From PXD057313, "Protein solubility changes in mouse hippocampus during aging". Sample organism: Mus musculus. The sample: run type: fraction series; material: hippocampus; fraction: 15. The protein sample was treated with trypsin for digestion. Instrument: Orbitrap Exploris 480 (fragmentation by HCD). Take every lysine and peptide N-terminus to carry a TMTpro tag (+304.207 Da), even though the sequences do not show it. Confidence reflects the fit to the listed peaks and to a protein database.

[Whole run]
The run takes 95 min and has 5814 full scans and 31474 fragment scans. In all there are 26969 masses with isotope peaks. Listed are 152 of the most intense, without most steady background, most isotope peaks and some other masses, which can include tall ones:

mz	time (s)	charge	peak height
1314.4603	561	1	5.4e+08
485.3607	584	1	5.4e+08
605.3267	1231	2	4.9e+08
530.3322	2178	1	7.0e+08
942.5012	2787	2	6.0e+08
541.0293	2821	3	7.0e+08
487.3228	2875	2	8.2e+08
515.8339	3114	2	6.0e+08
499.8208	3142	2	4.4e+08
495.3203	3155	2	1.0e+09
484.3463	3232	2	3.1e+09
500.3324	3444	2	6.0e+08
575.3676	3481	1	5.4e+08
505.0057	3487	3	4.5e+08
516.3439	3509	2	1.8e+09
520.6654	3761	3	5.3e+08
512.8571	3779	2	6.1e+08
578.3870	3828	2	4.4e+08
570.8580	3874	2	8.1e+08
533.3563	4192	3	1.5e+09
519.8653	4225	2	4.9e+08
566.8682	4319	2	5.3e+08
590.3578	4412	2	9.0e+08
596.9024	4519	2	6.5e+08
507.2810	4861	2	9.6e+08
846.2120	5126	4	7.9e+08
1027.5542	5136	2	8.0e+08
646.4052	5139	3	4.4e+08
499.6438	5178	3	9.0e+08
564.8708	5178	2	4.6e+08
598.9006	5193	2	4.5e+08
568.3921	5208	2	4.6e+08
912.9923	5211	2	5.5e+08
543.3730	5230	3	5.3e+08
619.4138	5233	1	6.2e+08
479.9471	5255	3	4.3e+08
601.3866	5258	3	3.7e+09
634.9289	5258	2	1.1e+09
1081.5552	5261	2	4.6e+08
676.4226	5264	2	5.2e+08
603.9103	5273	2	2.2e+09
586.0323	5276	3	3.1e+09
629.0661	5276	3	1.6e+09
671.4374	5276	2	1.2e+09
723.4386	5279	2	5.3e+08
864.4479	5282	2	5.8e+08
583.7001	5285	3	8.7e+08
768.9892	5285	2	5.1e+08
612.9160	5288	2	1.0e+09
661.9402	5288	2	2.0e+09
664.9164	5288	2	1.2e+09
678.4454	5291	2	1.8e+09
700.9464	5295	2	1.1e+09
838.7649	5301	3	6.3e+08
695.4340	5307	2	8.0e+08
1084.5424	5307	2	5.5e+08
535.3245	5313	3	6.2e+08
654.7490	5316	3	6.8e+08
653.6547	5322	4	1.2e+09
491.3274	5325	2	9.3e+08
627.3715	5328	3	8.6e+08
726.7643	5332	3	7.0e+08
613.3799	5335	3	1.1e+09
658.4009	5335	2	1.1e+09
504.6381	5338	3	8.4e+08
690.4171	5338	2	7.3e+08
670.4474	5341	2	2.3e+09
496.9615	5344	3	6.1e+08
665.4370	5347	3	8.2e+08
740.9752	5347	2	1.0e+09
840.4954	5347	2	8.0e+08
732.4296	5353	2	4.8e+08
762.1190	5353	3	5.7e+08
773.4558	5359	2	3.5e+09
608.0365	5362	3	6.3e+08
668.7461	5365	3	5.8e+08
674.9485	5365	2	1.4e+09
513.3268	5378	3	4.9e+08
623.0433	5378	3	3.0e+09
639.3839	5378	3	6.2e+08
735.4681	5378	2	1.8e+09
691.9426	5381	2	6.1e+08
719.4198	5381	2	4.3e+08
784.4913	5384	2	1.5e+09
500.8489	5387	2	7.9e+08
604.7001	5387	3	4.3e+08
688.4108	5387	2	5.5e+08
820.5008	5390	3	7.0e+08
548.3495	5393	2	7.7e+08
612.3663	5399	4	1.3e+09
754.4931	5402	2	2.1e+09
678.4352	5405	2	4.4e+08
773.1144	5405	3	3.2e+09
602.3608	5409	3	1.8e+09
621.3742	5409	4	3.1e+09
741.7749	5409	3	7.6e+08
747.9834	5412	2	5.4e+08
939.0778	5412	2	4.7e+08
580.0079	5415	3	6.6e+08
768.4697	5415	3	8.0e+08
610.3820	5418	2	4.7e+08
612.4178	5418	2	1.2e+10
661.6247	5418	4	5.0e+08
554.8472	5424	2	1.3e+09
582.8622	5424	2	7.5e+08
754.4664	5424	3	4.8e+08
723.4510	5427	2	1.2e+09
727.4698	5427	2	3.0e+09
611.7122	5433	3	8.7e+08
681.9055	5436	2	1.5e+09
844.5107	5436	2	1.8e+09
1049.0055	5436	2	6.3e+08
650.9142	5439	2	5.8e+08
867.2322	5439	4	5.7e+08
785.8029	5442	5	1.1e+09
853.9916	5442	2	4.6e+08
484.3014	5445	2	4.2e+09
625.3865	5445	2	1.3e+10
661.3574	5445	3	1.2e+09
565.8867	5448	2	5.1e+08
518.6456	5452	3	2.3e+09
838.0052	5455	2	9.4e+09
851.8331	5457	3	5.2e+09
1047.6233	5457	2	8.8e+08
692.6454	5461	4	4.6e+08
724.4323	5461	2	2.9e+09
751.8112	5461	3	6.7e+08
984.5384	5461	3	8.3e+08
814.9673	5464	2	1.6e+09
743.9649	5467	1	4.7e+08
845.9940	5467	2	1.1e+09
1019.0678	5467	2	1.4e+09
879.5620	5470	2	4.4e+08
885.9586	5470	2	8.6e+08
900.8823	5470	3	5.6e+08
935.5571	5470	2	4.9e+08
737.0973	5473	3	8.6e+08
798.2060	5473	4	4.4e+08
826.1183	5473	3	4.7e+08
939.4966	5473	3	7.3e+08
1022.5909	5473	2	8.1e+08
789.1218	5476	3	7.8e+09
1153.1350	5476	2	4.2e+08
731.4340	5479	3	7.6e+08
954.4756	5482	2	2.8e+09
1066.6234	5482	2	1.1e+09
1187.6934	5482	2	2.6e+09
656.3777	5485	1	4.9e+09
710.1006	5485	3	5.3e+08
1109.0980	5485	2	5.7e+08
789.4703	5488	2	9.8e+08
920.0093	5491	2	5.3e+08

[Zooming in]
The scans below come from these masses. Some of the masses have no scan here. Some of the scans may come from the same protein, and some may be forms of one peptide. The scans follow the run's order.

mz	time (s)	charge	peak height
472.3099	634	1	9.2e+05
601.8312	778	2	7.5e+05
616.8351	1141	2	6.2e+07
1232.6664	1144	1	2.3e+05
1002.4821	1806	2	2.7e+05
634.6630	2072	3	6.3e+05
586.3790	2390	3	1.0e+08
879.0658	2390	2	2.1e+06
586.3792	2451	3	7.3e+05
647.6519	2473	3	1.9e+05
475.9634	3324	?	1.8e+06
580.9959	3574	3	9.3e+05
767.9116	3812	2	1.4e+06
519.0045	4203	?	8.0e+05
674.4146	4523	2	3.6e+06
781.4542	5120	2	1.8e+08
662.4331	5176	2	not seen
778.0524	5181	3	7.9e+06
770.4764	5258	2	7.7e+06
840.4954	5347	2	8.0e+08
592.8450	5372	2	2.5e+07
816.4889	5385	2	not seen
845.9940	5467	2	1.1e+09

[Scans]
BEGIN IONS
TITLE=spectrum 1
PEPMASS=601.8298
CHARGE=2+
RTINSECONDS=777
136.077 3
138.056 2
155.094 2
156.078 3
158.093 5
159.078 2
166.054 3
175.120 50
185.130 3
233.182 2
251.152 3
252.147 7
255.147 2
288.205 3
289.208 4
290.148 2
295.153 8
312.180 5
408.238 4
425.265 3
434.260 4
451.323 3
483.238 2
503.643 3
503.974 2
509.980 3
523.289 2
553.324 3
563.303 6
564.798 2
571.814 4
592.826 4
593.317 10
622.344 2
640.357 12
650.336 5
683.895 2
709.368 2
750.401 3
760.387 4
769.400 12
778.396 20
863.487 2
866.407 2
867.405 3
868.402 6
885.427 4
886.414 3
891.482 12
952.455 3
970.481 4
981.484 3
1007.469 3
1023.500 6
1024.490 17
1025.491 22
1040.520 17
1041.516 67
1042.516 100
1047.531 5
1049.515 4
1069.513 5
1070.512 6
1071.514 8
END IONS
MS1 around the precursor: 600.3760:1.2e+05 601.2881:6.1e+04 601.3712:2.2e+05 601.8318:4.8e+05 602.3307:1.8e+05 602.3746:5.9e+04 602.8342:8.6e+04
Best hit: EESQLHR (confidence 99%)
Fragment matches: y1 = 175.120 | y2 = 312.180 | y3 = 425.265 | y4 = 553.324 | y5 = 640.357 | y6 = 769.400 | b1 = 434.260 | b2 = 563.303 | b3 = 650.336 | b4 = 778.396 | b5 = 891.482 | y1-NH3 = 158.093 | y2-NH3 = 295.153 | y3-NH3 = 408.238 | b4-H2O = 760.387 | a3 = 622.344 | a4 = 750.401 | a5 = 863.487 | precursor-H2O^2 = 592.826 | precursor-NH3^2 = 593.317

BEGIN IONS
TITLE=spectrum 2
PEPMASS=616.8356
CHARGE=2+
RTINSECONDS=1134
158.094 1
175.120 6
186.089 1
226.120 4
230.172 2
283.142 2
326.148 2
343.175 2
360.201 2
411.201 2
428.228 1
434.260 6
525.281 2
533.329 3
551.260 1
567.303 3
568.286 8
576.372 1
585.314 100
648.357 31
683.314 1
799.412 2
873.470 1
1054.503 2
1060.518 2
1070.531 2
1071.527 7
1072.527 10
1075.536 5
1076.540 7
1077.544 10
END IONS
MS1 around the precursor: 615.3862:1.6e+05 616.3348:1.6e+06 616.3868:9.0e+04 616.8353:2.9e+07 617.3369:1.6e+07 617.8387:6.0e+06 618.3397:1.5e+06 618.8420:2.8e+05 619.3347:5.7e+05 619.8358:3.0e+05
Best hit: EVDPQGQR (confidence 98%)
Fragment matches: y1 = 175.120 | y3 = 360.201 | y5 = 585.314 | y7 = 799.412 | b1 = 434.260 | b2 = 533.329 | b3 = 648.357 | b5 = 873.470 | y1-NH3 = 158.094 | y3-NH3 = 343.175 | y5-NH3 = 568.286 | y6-NH3 = 683.314 | internal-QG = 186.089 | internal-PQ = 226.120 | internal-PQG = 283.142 | internal-PQGQ = 411.201

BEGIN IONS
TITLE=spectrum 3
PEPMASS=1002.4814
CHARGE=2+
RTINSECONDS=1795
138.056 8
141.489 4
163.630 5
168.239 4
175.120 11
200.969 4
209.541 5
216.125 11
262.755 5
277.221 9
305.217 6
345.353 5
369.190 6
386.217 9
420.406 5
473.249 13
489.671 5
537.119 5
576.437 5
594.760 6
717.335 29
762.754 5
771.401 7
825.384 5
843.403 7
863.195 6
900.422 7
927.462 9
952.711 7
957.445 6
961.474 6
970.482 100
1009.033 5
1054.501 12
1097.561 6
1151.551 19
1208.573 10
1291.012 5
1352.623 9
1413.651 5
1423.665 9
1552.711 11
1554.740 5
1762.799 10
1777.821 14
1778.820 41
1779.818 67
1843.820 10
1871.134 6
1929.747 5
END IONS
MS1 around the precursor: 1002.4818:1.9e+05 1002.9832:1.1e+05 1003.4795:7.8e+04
Best hit: M[Oxidation]EAGSGPPGGPGSESPNR (confidence 99%)
Fragment matches: y1 = 175.120 | y3 = 386.217 | y4 = 473.249 | y8 = 843.403 | y9 = 900.422 | y10 = 957.445 | y11 = 1054.501 | y12 = 1151.551 | y13 = 1208.573 | y15 = 1352.623 | y16 = 1423.665 | y17 = 1552.711 | y3-NH3 = 369.190 | y8-H2O = 825.384 | b10-CH4SO = 1097.561 | b15-CH4SO = 1554.740 | precursor-CH4SO^2 = 970.482 | tag ion = 305.217

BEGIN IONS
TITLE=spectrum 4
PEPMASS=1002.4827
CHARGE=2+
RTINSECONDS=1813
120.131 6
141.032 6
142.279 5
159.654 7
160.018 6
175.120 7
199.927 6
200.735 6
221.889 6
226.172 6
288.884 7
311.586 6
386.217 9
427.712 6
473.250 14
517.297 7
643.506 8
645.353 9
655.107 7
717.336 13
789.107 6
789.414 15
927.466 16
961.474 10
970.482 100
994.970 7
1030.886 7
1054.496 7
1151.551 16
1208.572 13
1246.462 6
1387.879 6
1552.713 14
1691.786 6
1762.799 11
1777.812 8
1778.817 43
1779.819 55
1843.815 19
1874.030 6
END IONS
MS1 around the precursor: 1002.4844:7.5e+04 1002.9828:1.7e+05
Same precursor as scan 3 and at about the same time. Shared peaks include that scan's y1, y3, y4, y11, y12, y13 and y17.
Best hit: M[Oxidation]EAGSGPPGGPGSESPNR (confidence 90%)
Fragment matches: y1 = 175.120 | y3 = 386.217 | y4 = 473.250 | y11 = 1054.496 | y12 = 1151.551 | y13 = 1208.572 | y17 = 1552.713 | b2-CH4SO = 517.297 | b4-CH4SO = 645.353 | b6-CH4SO = 789.414 | precursor-CH4SO^2 = 970.482

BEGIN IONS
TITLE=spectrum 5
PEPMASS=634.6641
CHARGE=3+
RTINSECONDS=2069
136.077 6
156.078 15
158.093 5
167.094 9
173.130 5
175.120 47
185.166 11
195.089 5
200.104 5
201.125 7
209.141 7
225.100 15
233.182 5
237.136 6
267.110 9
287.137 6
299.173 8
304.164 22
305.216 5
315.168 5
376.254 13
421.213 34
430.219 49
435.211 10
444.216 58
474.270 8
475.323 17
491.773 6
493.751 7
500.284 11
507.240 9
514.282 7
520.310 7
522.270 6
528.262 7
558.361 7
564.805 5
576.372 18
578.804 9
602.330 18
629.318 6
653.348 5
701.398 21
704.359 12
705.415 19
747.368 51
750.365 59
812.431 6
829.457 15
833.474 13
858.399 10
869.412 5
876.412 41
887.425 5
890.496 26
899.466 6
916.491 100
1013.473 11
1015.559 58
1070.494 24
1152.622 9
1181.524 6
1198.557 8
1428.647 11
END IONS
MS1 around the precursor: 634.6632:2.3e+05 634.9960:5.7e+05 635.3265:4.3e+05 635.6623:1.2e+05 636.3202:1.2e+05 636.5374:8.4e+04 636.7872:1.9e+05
Best hit: TNDDHVSQVQAVER (confidence 99%)
Fragment matches: y1 = 175.120 | y2 = 304.164 | y4 = 474.270 | y5 = 602.330 | y6 = 701.398 | y7 = 829.457 | y8 = 916.491 | y9 = 1015.559 | y10 = 1152.622 | b2 = 520.310 | b4 = 750.365 | b5 = 887.425 | b5^2 = 444.216 | b6^2 = 493.751 | y1-NH3 = 158.093 | y2-NH3 = 287.137 | y7-NH3 = 812.431 | y8-NH3 = 899.466 | b5-H2O = 869.412 | b5-H2O^2 = 435.211 | b7-H2O^2 = 528.262 | internal-QA = 200.104 | internal-HV-CO = 209.141 | internal-HV = 237.136 | internal-VQA = 299.173 | internal-VSQ = 315.168 | tag ion = 305.216
Apparently also in the isolation window: AVTEQGHELSNEER (3+, m/z 634.99): b2 = 475.323 | b3 = 576.372 | b4 = 705.415 | y6 = 747.368 | b5 = 833.474 | y7 = 876.412 | b6 = 890.496 | y8 = 1013.473 | y9 = 1070.494 | y10 = 1198.557 | y12 = 1428.647

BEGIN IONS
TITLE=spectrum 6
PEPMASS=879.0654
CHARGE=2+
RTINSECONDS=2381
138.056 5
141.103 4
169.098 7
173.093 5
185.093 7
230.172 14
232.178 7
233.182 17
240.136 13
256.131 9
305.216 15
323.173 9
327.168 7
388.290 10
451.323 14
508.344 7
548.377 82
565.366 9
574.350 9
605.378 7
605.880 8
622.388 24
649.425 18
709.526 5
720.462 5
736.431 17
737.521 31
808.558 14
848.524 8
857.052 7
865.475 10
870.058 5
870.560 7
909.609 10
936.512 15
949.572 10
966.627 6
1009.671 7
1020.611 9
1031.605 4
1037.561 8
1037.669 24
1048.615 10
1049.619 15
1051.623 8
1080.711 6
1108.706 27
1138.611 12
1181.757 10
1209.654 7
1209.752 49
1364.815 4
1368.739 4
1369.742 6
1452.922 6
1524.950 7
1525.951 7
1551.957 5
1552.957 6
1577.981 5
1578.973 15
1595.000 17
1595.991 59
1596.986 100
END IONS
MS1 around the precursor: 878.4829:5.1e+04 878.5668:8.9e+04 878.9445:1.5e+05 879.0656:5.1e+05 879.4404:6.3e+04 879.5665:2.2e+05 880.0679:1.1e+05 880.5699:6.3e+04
Best hit: KATGAATPK (confidence 99%)
Fragment matches: y1 = 451.323 | y2 = 548.377 | y3 = 649.425 | y4 = 720.462 | y6 = 848.524 | y7 = 949.572 | y8 = 1020.611 | b1 = 737.521 | b2 = 808.558 | b3 = 909.609 | b4 = 966.627 | b5 = 1037.669 | b6 = 1108.706 | b7 = 1209.752 | b7^2 = 605.378 | a1 = 709.526 | a5 = 1009.671 | a6 = 1080.711 | a7 = 1181.757 | precursor-H2O^2 = 870.058 | tag ion = 305.216 | b7^2 13C = 605.880 | precursor-H2O^2 13C = 870.560

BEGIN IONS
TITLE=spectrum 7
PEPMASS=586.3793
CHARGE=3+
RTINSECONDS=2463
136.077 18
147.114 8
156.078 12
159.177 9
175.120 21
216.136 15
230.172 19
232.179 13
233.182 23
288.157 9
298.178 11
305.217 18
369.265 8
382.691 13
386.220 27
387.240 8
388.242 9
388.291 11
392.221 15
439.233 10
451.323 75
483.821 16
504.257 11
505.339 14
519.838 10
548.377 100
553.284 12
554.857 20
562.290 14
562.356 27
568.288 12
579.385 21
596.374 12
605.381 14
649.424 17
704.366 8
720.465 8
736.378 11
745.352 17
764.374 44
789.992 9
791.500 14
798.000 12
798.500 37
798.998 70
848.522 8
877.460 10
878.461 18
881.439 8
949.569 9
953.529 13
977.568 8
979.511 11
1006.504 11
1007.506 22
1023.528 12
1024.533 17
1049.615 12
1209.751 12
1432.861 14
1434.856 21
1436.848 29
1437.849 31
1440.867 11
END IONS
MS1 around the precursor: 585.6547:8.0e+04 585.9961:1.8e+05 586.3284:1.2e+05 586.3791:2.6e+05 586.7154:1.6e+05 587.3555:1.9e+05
Same neutral mass as scan 6, in a different charge state. Recurring here: scan 6's b7, b7^2, y1, y2, y3, y4, y6 and y7.
Best hit: KATGAATPK (confidence 99%)
Fragment matches: y1 = 451.323 | y2 = 548.377 | y3 = 649.424 | y4 = 720.465 | y5 = 791.500 | y6 = 848.522 | y7 = 949.569 | b1^2 = 369.265 | b4^2 = 483.821 | b6^2 = 554.857 | b7 = 1209.751 | b7^2 = 605.381 | b7-H2O^2 = 596.374 | tag ion = 305.217

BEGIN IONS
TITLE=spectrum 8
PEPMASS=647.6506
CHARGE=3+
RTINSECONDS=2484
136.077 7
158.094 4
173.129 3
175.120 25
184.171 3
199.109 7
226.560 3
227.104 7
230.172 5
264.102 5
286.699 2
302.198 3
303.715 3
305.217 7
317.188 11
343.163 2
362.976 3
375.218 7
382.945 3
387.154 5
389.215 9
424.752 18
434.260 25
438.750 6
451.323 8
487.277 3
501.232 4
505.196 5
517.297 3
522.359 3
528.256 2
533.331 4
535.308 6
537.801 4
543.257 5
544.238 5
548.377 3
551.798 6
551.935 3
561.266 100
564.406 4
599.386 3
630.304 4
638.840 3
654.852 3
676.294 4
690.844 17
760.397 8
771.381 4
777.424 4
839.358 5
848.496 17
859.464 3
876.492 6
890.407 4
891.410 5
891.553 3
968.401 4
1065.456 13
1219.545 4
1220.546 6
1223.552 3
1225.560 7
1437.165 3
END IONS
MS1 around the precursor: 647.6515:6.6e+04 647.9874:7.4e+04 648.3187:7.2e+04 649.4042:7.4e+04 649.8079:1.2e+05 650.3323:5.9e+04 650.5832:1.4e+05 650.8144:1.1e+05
Best hit: RGDGSVPEYDPSSDR (confidence 99%)
Fragment matches: y1 = 175.120 | y5 = 561.266 | y6 = 676.294 | y7 = 839.358 | y8 = 968.401 | y9 = 1065.456 | b3^2 = 317.188 | b5 = 777.424 | b5^2 = 389.215 | b6 = 876.492 | b6^2 = 438.750 | b7^2 = 487.277 | b8^2 = 551.798 | b10^2 = 690.844 | y1-NH3 = 158.094 | y5-H2O = 543.257 | y5-NH3 = 544.238 | b5-NH3 = 760.397 | b6-NH3 = 859.464 | a6 = 848.496 | internal-PE-CO = 199.109 | internal-PE = 227.104 | internal-DPSS = 387.154 | internal-PEYD = 505.196 | immonium Y = 136.077 | tag ion = 305.217

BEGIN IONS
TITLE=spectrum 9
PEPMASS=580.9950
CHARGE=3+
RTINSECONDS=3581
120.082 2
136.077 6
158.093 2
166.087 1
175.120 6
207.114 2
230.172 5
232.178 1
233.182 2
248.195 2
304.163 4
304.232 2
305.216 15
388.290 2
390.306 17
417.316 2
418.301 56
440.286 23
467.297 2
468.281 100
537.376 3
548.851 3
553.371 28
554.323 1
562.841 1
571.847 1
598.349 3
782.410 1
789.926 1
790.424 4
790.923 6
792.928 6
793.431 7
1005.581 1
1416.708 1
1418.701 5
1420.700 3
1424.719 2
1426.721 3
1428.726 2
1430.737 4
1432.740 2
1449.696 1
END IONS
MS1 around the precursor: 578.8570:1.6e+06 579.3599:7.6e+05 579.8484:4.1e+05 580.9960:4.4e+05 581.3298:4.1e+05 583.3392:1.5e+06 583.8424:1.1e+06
Best hit: EAEEKLEER (confidence 90%)
Fragment matches: y1 = 175.120 | y2 = 304.163 | y6^2 = 554.323 | b5^2 = 598.349 | y1-NH3 = 158.093 | tag ion = 305.216

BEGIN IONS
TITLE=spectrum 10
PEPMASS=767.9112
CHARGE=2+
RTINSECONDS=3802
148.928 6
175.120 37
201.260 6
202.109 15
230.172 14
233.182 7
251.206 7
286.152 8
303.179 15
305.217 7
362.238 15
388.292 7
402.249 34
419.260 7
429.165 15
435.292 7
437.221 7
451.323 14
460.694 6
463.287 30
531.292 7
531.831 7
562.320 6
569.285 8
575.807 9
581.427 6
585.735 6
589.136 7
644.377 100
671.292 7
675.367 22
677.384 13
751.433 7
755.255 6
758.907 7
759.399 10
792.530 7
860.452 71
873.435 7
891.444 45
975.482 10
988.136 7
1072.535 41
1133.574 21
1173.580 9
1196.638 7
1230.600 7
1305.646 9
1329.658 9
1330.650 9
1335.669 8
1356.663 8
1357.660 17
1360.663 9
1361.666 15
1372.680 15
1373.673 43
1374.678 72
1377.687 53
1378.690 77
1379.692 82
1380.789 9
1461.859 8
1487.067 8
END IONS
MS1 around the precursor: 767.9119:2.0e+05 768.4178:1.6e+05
Best hit: GTPDTDLEVQR (confidence 99%)
Fragment matches: y1 = 175.120 | y2 = 303.179 | y3 = 402.249 | y4 = 531.292 | y5 = 644.377 | y6 = 759.399 | y7 = 860.452 | y8 = 975.482 | y9 = 1072.535 | y10 = 1173.580 | b1 = 362.238 | b2 = 463.287 | b4 = 675.367 | b6 = 891.444 | b8 = 1133.574 | y2-NH3 = 286.152 | b6-H2O = 873.435 | a2 = 435.292 | precursor-H2O^2 = 758.907 | internal-PDTD = 429.165 | internal-PDTDLE = 671.292 | tag ion = 305.217

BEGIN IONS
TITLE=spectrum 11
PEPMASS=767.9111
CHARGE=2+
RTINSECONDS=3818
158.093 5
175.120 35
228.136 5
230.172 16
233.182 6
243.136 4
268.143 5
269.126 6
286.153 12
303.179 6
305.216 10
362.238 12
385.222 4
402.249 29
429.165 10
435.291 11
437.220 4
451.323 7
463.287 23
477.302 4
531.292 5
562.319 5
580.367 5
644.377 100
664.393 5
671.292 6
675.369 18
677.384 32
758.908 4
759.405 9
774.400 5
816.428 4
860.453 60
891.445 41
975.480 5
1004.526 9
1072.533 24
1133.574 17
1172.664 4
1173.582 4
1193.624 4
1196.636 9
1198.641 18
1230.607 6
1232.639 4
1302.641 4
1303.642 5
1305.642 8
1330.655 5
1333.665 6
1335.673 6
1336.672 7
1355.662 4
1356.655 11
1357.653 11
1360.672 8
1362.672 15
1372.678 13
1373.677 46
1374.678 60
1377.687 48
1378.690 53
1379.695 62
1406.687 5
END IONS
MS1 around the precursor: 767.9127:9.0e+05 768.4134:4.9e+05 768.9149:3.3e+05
The same precursor as scan 10 and at about the same time. Shared peaks include scan 10's y3, y4, y5, y6, y7, y8, y9 and y10.
Best hit: GTPDTDLEVQR (confidence 99%)
Fragment matches: y1 = 175.120 | y2 = 303.179 | y3 = 402.249 | y4 = 531.292 | y5 = 644.377 | y6 = 759.405 | y7 = 860.453 | y8 = 975.480 | y9 = 1072.533 | y10 = 1173.582 | b1 = 362.238 | b2 = 463.287 | b4 = 675.369 | b6 = 891.445 | b7 = 1004.526 | b8 = 1133.574 | b9 = 1232.639 | y1-NH3 = 158.093 | y2-NH3 = 286.153 | y3-NH3 = 385.222 | a2 = 435.291 | precursor-H2O^2 = 758.908 | internal-VQ = 228.136 | internal-LE = 243.136 | internal-PDTD = 429.165 | internal-PDTDLE = 671.292 | tag ion = 305.216

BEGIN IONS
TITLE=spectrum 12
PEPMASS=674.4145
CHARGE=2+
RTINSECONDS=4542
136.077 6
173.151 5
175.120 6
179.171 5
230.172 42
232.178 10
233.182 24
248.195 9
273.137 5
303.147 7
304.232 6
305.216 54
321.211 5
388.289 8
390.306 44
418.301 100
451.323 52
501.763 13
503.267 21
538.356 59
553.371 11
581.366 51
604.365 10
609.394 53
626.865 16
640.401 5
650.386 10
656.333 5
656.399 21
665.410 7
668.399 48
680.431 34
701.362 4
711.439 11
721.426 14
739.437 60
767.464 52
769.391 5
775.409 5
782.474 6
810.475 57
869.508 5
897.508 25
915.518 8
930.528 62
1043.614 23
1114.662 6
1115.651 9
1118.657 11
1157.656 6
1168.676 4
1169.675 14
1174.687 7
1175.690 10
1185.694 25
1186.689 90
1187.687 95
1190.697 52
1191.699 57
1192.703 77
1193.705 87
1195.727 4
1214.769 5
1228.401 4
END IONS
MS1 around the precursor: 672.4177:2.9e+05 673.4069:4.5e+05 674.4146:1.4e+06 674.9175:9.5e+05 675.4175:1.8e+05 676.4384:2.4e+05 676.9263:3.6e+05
Best hit: IYSASAK (confidence 60%); else IYSAASK (confidence 40%)
Fragment matches for the first candidate: y1 = 451.323 | y3 = 609.394 | y4 = 680.431 | y5 = 767.464 | y6 = 930.528 | b1 = 418.301 | b2 = 581.366 | b3 = 668.399 | b4 = 739.437 | b6 = 897.508 | b3-H2O = 650.386 | b4-H2O = 721.426 | a1 = 390.306 | a2 = 553.371 | a3 = 640.401 | a4 = 711.439 | a6 = 869.508 | precursor-H2O^2 = 665.410 | immonium Y = 136.077 | tag ion = 305.216

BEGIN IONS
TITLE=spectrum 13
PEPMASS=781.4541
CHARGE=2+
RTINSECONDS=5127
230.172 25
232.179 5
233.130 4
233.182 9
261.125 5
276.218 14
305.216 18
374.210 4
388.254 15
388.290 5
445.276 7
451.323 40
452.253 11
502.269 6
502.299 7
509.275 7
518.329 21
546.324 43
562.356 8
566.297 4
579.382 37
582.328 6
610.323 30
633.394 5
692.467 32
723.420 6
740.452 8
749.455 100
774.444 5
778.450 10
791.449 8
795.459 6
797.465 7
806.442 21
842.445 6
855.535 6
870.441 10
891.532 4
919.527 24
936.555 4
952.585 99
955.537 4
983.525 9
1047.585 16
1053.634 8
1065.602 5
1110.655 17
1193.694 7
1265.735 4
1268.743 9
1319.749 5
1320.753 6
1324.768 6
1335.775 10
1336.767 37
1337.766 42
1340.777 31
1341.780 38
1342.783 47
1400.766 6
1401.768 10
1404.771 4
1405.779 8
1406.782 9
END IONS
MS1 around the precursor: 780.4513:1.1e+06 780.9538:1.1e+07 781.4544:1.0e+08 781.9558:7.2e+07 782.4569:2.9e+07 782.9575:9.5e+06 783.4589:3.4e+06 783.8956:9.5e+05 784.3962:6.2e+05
Best hit: M[Oxidation]GTPYLQK (confidence 99%)
Fragment matches: y1 = 451.323 | y2 = 579.382 | y3 = 692.467 | y4 = 855.535 | y5 = 952.585 | y6 = 1053.634 | y7 = 1110.655 | b1 = 452.253 | b2 = 509.275 | b3 = 610.323 | b5 = 870.441 | b6 = 983.525 | y2-NH3 = 562.356 | b2-CH4SO = 445.276 | b3-CH4SO = 546.324 | b5-CH4SO = 806.442 | b6-CH4SO = 919.527 | b7-CH4SO = 1047.585 | a3 = 582.328 | a5 = 842.445 | a6 = 955.537 | precursor-CH4SO^2 = 749.455 | internal-PYL = 374.210 | internal-PYLQ = 502.269 | tag ion = 305.216

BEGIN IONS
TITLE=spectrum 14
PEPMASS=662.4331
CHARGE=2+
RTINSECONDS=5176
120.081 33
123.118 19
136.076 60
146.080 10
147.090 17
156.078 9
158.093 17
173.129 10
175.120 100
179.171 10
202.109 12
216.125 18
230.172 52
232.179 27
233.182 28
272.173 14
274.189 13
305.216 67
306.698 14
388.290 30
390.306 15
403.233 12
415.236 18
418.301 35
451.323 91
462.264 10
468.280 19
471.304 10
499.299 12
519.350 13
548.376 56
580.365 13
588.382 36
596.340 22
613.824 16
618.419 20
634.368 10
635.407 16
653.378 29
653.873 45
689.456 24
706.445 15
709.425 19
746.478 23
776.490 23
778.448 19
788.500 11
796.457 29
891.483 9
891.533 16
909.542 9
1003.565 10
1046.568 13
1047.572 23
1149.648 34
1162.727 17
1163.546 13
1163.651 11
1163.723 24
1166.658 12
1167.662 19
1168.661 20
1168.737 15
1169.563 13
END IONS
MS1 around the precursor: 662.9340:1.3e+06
Best hit: LTVASPK (confidence 99%)
Fragment matches: y1 = 451.323 | y2 = 548.376 | y3 = 635.407 | y4 = 706.445 | b1 = 418.301 | b2 = 519.350 | b3 = 618.419 | b4 = 689.456 | b5 = 776.490 | a1 = 390.306 | tag ion = 305.216

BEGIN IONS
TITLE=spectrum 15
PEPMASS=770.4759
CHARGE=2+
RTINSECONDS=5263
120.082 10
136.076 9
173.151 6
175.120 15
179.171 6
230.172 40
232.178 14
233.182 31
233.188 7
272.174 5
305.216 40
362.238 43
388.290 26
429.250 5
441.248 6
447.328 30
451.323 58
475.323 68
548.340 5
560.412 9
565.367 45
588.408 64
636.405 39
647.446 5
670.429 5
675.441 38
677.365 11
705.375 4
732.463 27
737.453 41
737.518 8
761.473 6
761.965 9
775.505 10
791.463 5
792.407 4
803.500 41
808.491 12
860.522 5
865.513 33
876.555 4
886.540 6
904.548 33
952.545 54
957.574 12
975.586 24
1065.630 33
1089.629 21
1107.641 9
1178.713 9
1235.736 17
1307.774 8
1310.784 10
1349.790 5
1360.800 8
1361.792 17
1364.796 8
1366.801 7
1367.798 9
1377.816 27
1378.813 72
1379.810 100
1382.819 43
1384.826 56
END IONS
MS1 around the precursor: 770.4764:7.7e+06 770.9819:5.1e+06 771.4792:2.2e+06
Best hit: GILSGATANK (confidence 99%)
Fragment matches: y1 = 451.323 | y2 = 565.367 | y3 = 636.405 | y4 = 737.453 | y5 = 808.491 | y6 = 865.513 | y7 = 952.545 | y8 = 1065.630 | y9 = 1178.713 | b1 = 362.238 | b2 = 475.323 | b3 = 588.408 | b4 = 675.441 | b5 = 732.463 | b6 = 803.500 | b7 = 904.548 | b8 = 975.586 | b9 = 1089.629 | y2-NH3 = 548.340 | y5-NH3 = 791.463 | b7-H2O = 886.540 | b8-H2O = 957.574 | a2 = 447.328 | a3 = 560.412 | a4 = 647.446 | a6 = 775.505 | a7 = 876.555 | precursor-H2O^2 = 761.473 | precursor-NH3^2 = 761.965 | tag ion = 305.216

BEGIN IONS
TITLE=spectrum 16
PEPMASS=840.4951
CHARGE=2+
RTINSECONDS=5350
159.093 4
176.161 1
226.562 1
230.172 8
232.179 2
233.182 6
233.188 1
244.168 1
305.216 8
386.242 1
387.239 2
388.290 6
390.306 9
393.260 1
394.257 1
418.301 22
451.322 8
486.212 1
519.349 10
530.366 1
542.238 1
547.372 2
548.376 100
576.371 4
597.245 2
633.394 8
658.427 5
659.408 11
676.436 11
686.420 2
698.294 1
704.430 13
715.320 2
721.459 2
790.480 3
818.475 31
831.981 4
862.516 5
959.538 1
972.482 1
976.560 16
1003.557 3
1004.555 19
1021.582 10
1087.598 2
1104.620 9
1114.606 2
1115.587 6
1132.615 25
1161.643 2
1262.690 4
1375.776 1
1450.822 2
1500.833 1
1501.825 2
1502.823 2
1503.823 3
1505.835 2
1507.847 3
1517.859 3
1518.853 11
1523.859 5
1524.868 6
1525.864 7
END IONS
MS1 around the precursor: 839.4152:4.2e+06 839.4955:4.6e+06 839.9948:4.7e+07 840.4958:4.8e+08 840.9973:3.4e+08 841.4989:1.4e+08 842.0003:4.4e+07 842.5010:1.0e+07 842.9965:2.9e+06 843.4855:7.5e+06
Best hit: LTGGANWQPK (confidence 99%)
Fragment matches: y1 = 451.322 | y2 = 548.376 | y3 = 676.436 | y4 = 862.516 | y5 = 976.560 | y7 = 1104.620 | y8 = 1161.643 | y9 = 1262.690 | b1 = 418.301 | b2 = 519.349 | b3 = 576.371 | b4 = 633.394 | b5 = 704.430 | b6 = 818.475 | b7 = 1004.555 | b8 = 1132.615 | y2-H2O = 530.366 | y3-H2O = 658.427 | y3-NH3 = 659.408 | y5-NH3 = 959.538 | y7-NH3 = 1087.598 | b5-H2O = 686.420 | b8-H2O = 1114.606 | b8-NH3 = 1115.587 | a1 = 390.306 | a6 = 790.480 | precursor-NH3^2 = 831.981 | immonium W = 159.093 | tag ion = 305.216

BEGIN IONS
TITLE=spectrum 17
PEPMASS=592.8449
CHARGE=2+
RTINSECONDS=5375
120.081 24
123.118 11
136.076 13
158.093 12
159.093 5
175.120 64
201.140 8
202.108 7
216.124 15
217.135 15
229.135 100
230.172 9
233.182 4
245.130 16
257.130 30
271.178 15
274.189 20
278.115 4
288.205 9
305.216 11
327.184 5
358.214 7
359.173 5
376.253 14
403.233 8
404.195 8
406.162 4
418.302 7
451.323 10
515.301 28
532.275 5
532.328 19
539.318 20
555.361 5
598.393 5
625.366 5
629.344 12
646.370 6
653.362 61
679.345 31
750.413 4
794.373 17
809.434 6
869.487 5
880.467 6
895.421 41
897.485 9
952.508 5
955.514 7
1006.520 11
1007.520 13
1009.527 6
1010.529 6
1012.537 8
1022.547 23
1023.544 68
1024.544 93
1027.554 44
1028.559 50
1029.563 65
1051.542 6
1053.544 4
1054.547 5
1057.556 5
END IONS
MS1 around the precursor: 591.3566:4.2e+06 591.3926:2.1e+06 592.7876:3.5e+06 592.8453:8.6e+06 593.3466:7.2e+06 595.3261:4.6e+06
Best hit: AYNPFLR (confidence 99%)
Fragment matches: y1 = 175.120 | y2 = 288.205 | y4 = 532.328 | y5 = 646.370 | y6 = 809.434 | b1 = 376.253 | b2 = 539.318 | b3 = 653.362 | b4 = 750.413 | b5 = 897.485 | y1-NH3 = 158.093 | y2-NH3 = 271.178 | y4-NH3 = 515.301 | y5-NH3 = 629.344 | a3 = 625.366 | a5 = 869.487 | internal-PFL = 358.214 | internal-NPF = 359.173 | immonium F = 120.081 | immonium Y = 136.076 | tag ion = 305.216

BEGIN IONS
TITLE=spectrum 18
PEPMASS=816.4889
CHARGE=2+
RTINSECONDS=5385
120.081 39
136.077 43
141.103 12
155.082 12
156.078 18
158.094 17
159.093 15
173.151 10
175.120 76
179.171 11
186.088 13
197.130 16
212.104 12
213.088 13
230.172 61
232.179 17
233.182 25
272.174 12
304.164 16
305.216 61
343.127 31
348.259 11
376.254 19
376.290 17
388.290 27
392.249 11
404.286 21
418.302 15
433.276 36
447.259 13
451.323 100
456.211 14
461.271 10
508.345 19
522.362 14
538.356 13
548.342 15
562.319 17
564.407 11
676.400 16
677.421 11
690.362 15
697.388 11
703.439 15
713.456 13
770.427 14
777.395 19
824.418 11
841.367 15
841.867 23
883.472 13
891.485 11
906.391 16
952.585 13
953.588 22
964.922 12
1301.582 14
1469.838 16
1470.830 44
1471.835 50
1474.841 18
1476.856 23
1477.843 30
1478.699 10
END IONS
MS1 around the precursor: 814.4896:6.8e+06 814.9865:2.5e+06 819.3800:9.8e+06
Best hit: unknown

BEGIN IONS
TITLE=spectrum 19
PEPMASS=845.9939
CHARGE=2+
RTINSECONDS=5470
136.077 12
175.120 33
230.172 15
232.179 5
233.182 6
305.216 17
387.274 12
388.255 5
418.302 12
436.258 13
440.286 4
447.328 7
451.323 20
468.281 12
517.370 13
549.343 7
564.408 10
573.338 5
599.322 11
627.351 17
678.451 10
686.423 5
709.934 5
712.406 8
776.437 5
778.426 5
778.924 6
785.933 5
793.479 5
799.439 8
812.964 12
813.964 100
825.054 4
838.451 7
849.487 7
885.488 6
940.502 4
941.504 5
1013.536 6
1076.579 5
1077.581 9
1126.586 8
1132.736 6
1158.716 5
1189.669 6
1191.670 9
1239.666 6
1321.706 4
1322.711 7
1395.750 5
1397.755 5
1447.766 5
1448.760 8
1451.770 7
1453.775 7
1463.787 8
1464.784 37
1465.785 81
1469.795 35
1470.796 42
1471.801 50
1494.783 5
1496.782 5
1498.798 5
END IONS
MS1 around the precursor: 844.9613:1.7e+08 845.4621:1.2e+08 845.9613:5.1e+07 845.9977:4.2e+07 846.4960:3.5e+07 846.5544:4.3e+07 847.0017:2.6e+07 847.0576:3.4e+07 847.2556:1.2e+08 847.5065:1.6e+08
Best hit: YMLSVDNLK (confidence 90%)
Fragment matches: y1 = 451.323 | y2 = 564.408 | y3 = 678.451 | y4 = 793.479 | b1 = 468.281 | b2 = 599.322 | b3 = 712.406 | b4 = 799.439 | b6 = 1013.536 | a1 = 440.286 | immonium Y = 136.077 | tag ion = 305.216

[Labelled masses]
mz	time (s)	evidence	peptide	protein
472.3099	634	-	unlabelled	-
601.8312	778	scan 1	EESQLHR	Iqsec2
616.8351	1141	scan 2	EVDPQGQR	Dnm1
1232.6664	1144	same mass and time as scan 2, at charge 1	EVDPQGQR	Dnm1
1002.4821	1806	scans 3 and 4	M[Oxidation]EAGSGPPGGPGSESPNR	Iqsec2
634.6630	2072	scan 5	TNDDHVSQVQAVER	Iqsec2
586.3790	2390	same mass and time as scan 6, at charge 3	KATGAATPK	H1-3 (or a close relative)
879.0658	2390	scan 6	KATGAATPK	H1-3 (or a close relative)
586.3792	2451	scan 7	KATGAATPK	H1-3 (or a close relative)
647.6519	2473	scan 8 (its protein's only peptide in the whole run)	RGDGSVPEYDPSSDR	Magi1 (rests on one peptide)
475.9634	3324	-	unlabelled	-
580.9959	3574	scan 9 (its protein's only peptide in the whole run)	EAEEKLEER	Axin1 (rests on one peptide)
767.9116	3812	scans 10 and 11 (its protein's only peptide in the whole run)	GTPDTDLEVQR	Atxn1l (rests on one peptide)
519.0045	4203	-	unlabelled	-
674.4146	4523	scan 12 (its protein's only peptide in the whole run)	IYSASAK (uncertain)	Or6c68, if the peptide is right (rests on one peptide)
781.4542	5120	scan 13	M[Oxidation]GTPYLQK	Dnm1
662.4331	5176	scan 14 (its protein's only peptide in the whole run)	LTVASPK	Ankrd17 (or a close relative) (rests on one peptide)
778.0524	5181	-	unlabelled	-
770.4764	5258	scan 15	GILSGATANK	Pnkd
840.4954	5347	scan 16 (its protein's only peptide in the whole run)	LTGGANWQPK	Snap91 (rests on one peptide)
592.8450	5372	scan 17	AYNPFLR	Pnkd
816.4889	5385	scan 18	unlabelled	-
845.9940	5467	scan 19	YMLSVDNLK	Dnm1

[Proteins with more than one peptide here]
- Scans 1, 3, 4 and 5: 3 peptides of IQ motif and SEC7 domain-containing protein 2 (Iqsec2, Q5DU25). These scans cover residues 1-18, 63-69 and 933-946 of its 1478 residues.
- Scans 2, 13 and 19: 3 peptides of Dynamin-1 (Dnm1, P39053). These scans cover residues 192-199, 272-279 and 563-571 of its 867 residues.
- Scans 15 and 17: 2 peptides of Probable thioesterase PNKD (Pnkd, Q69ZP3). These scans cover residues 23-32 and 338-344 of its 385 residues.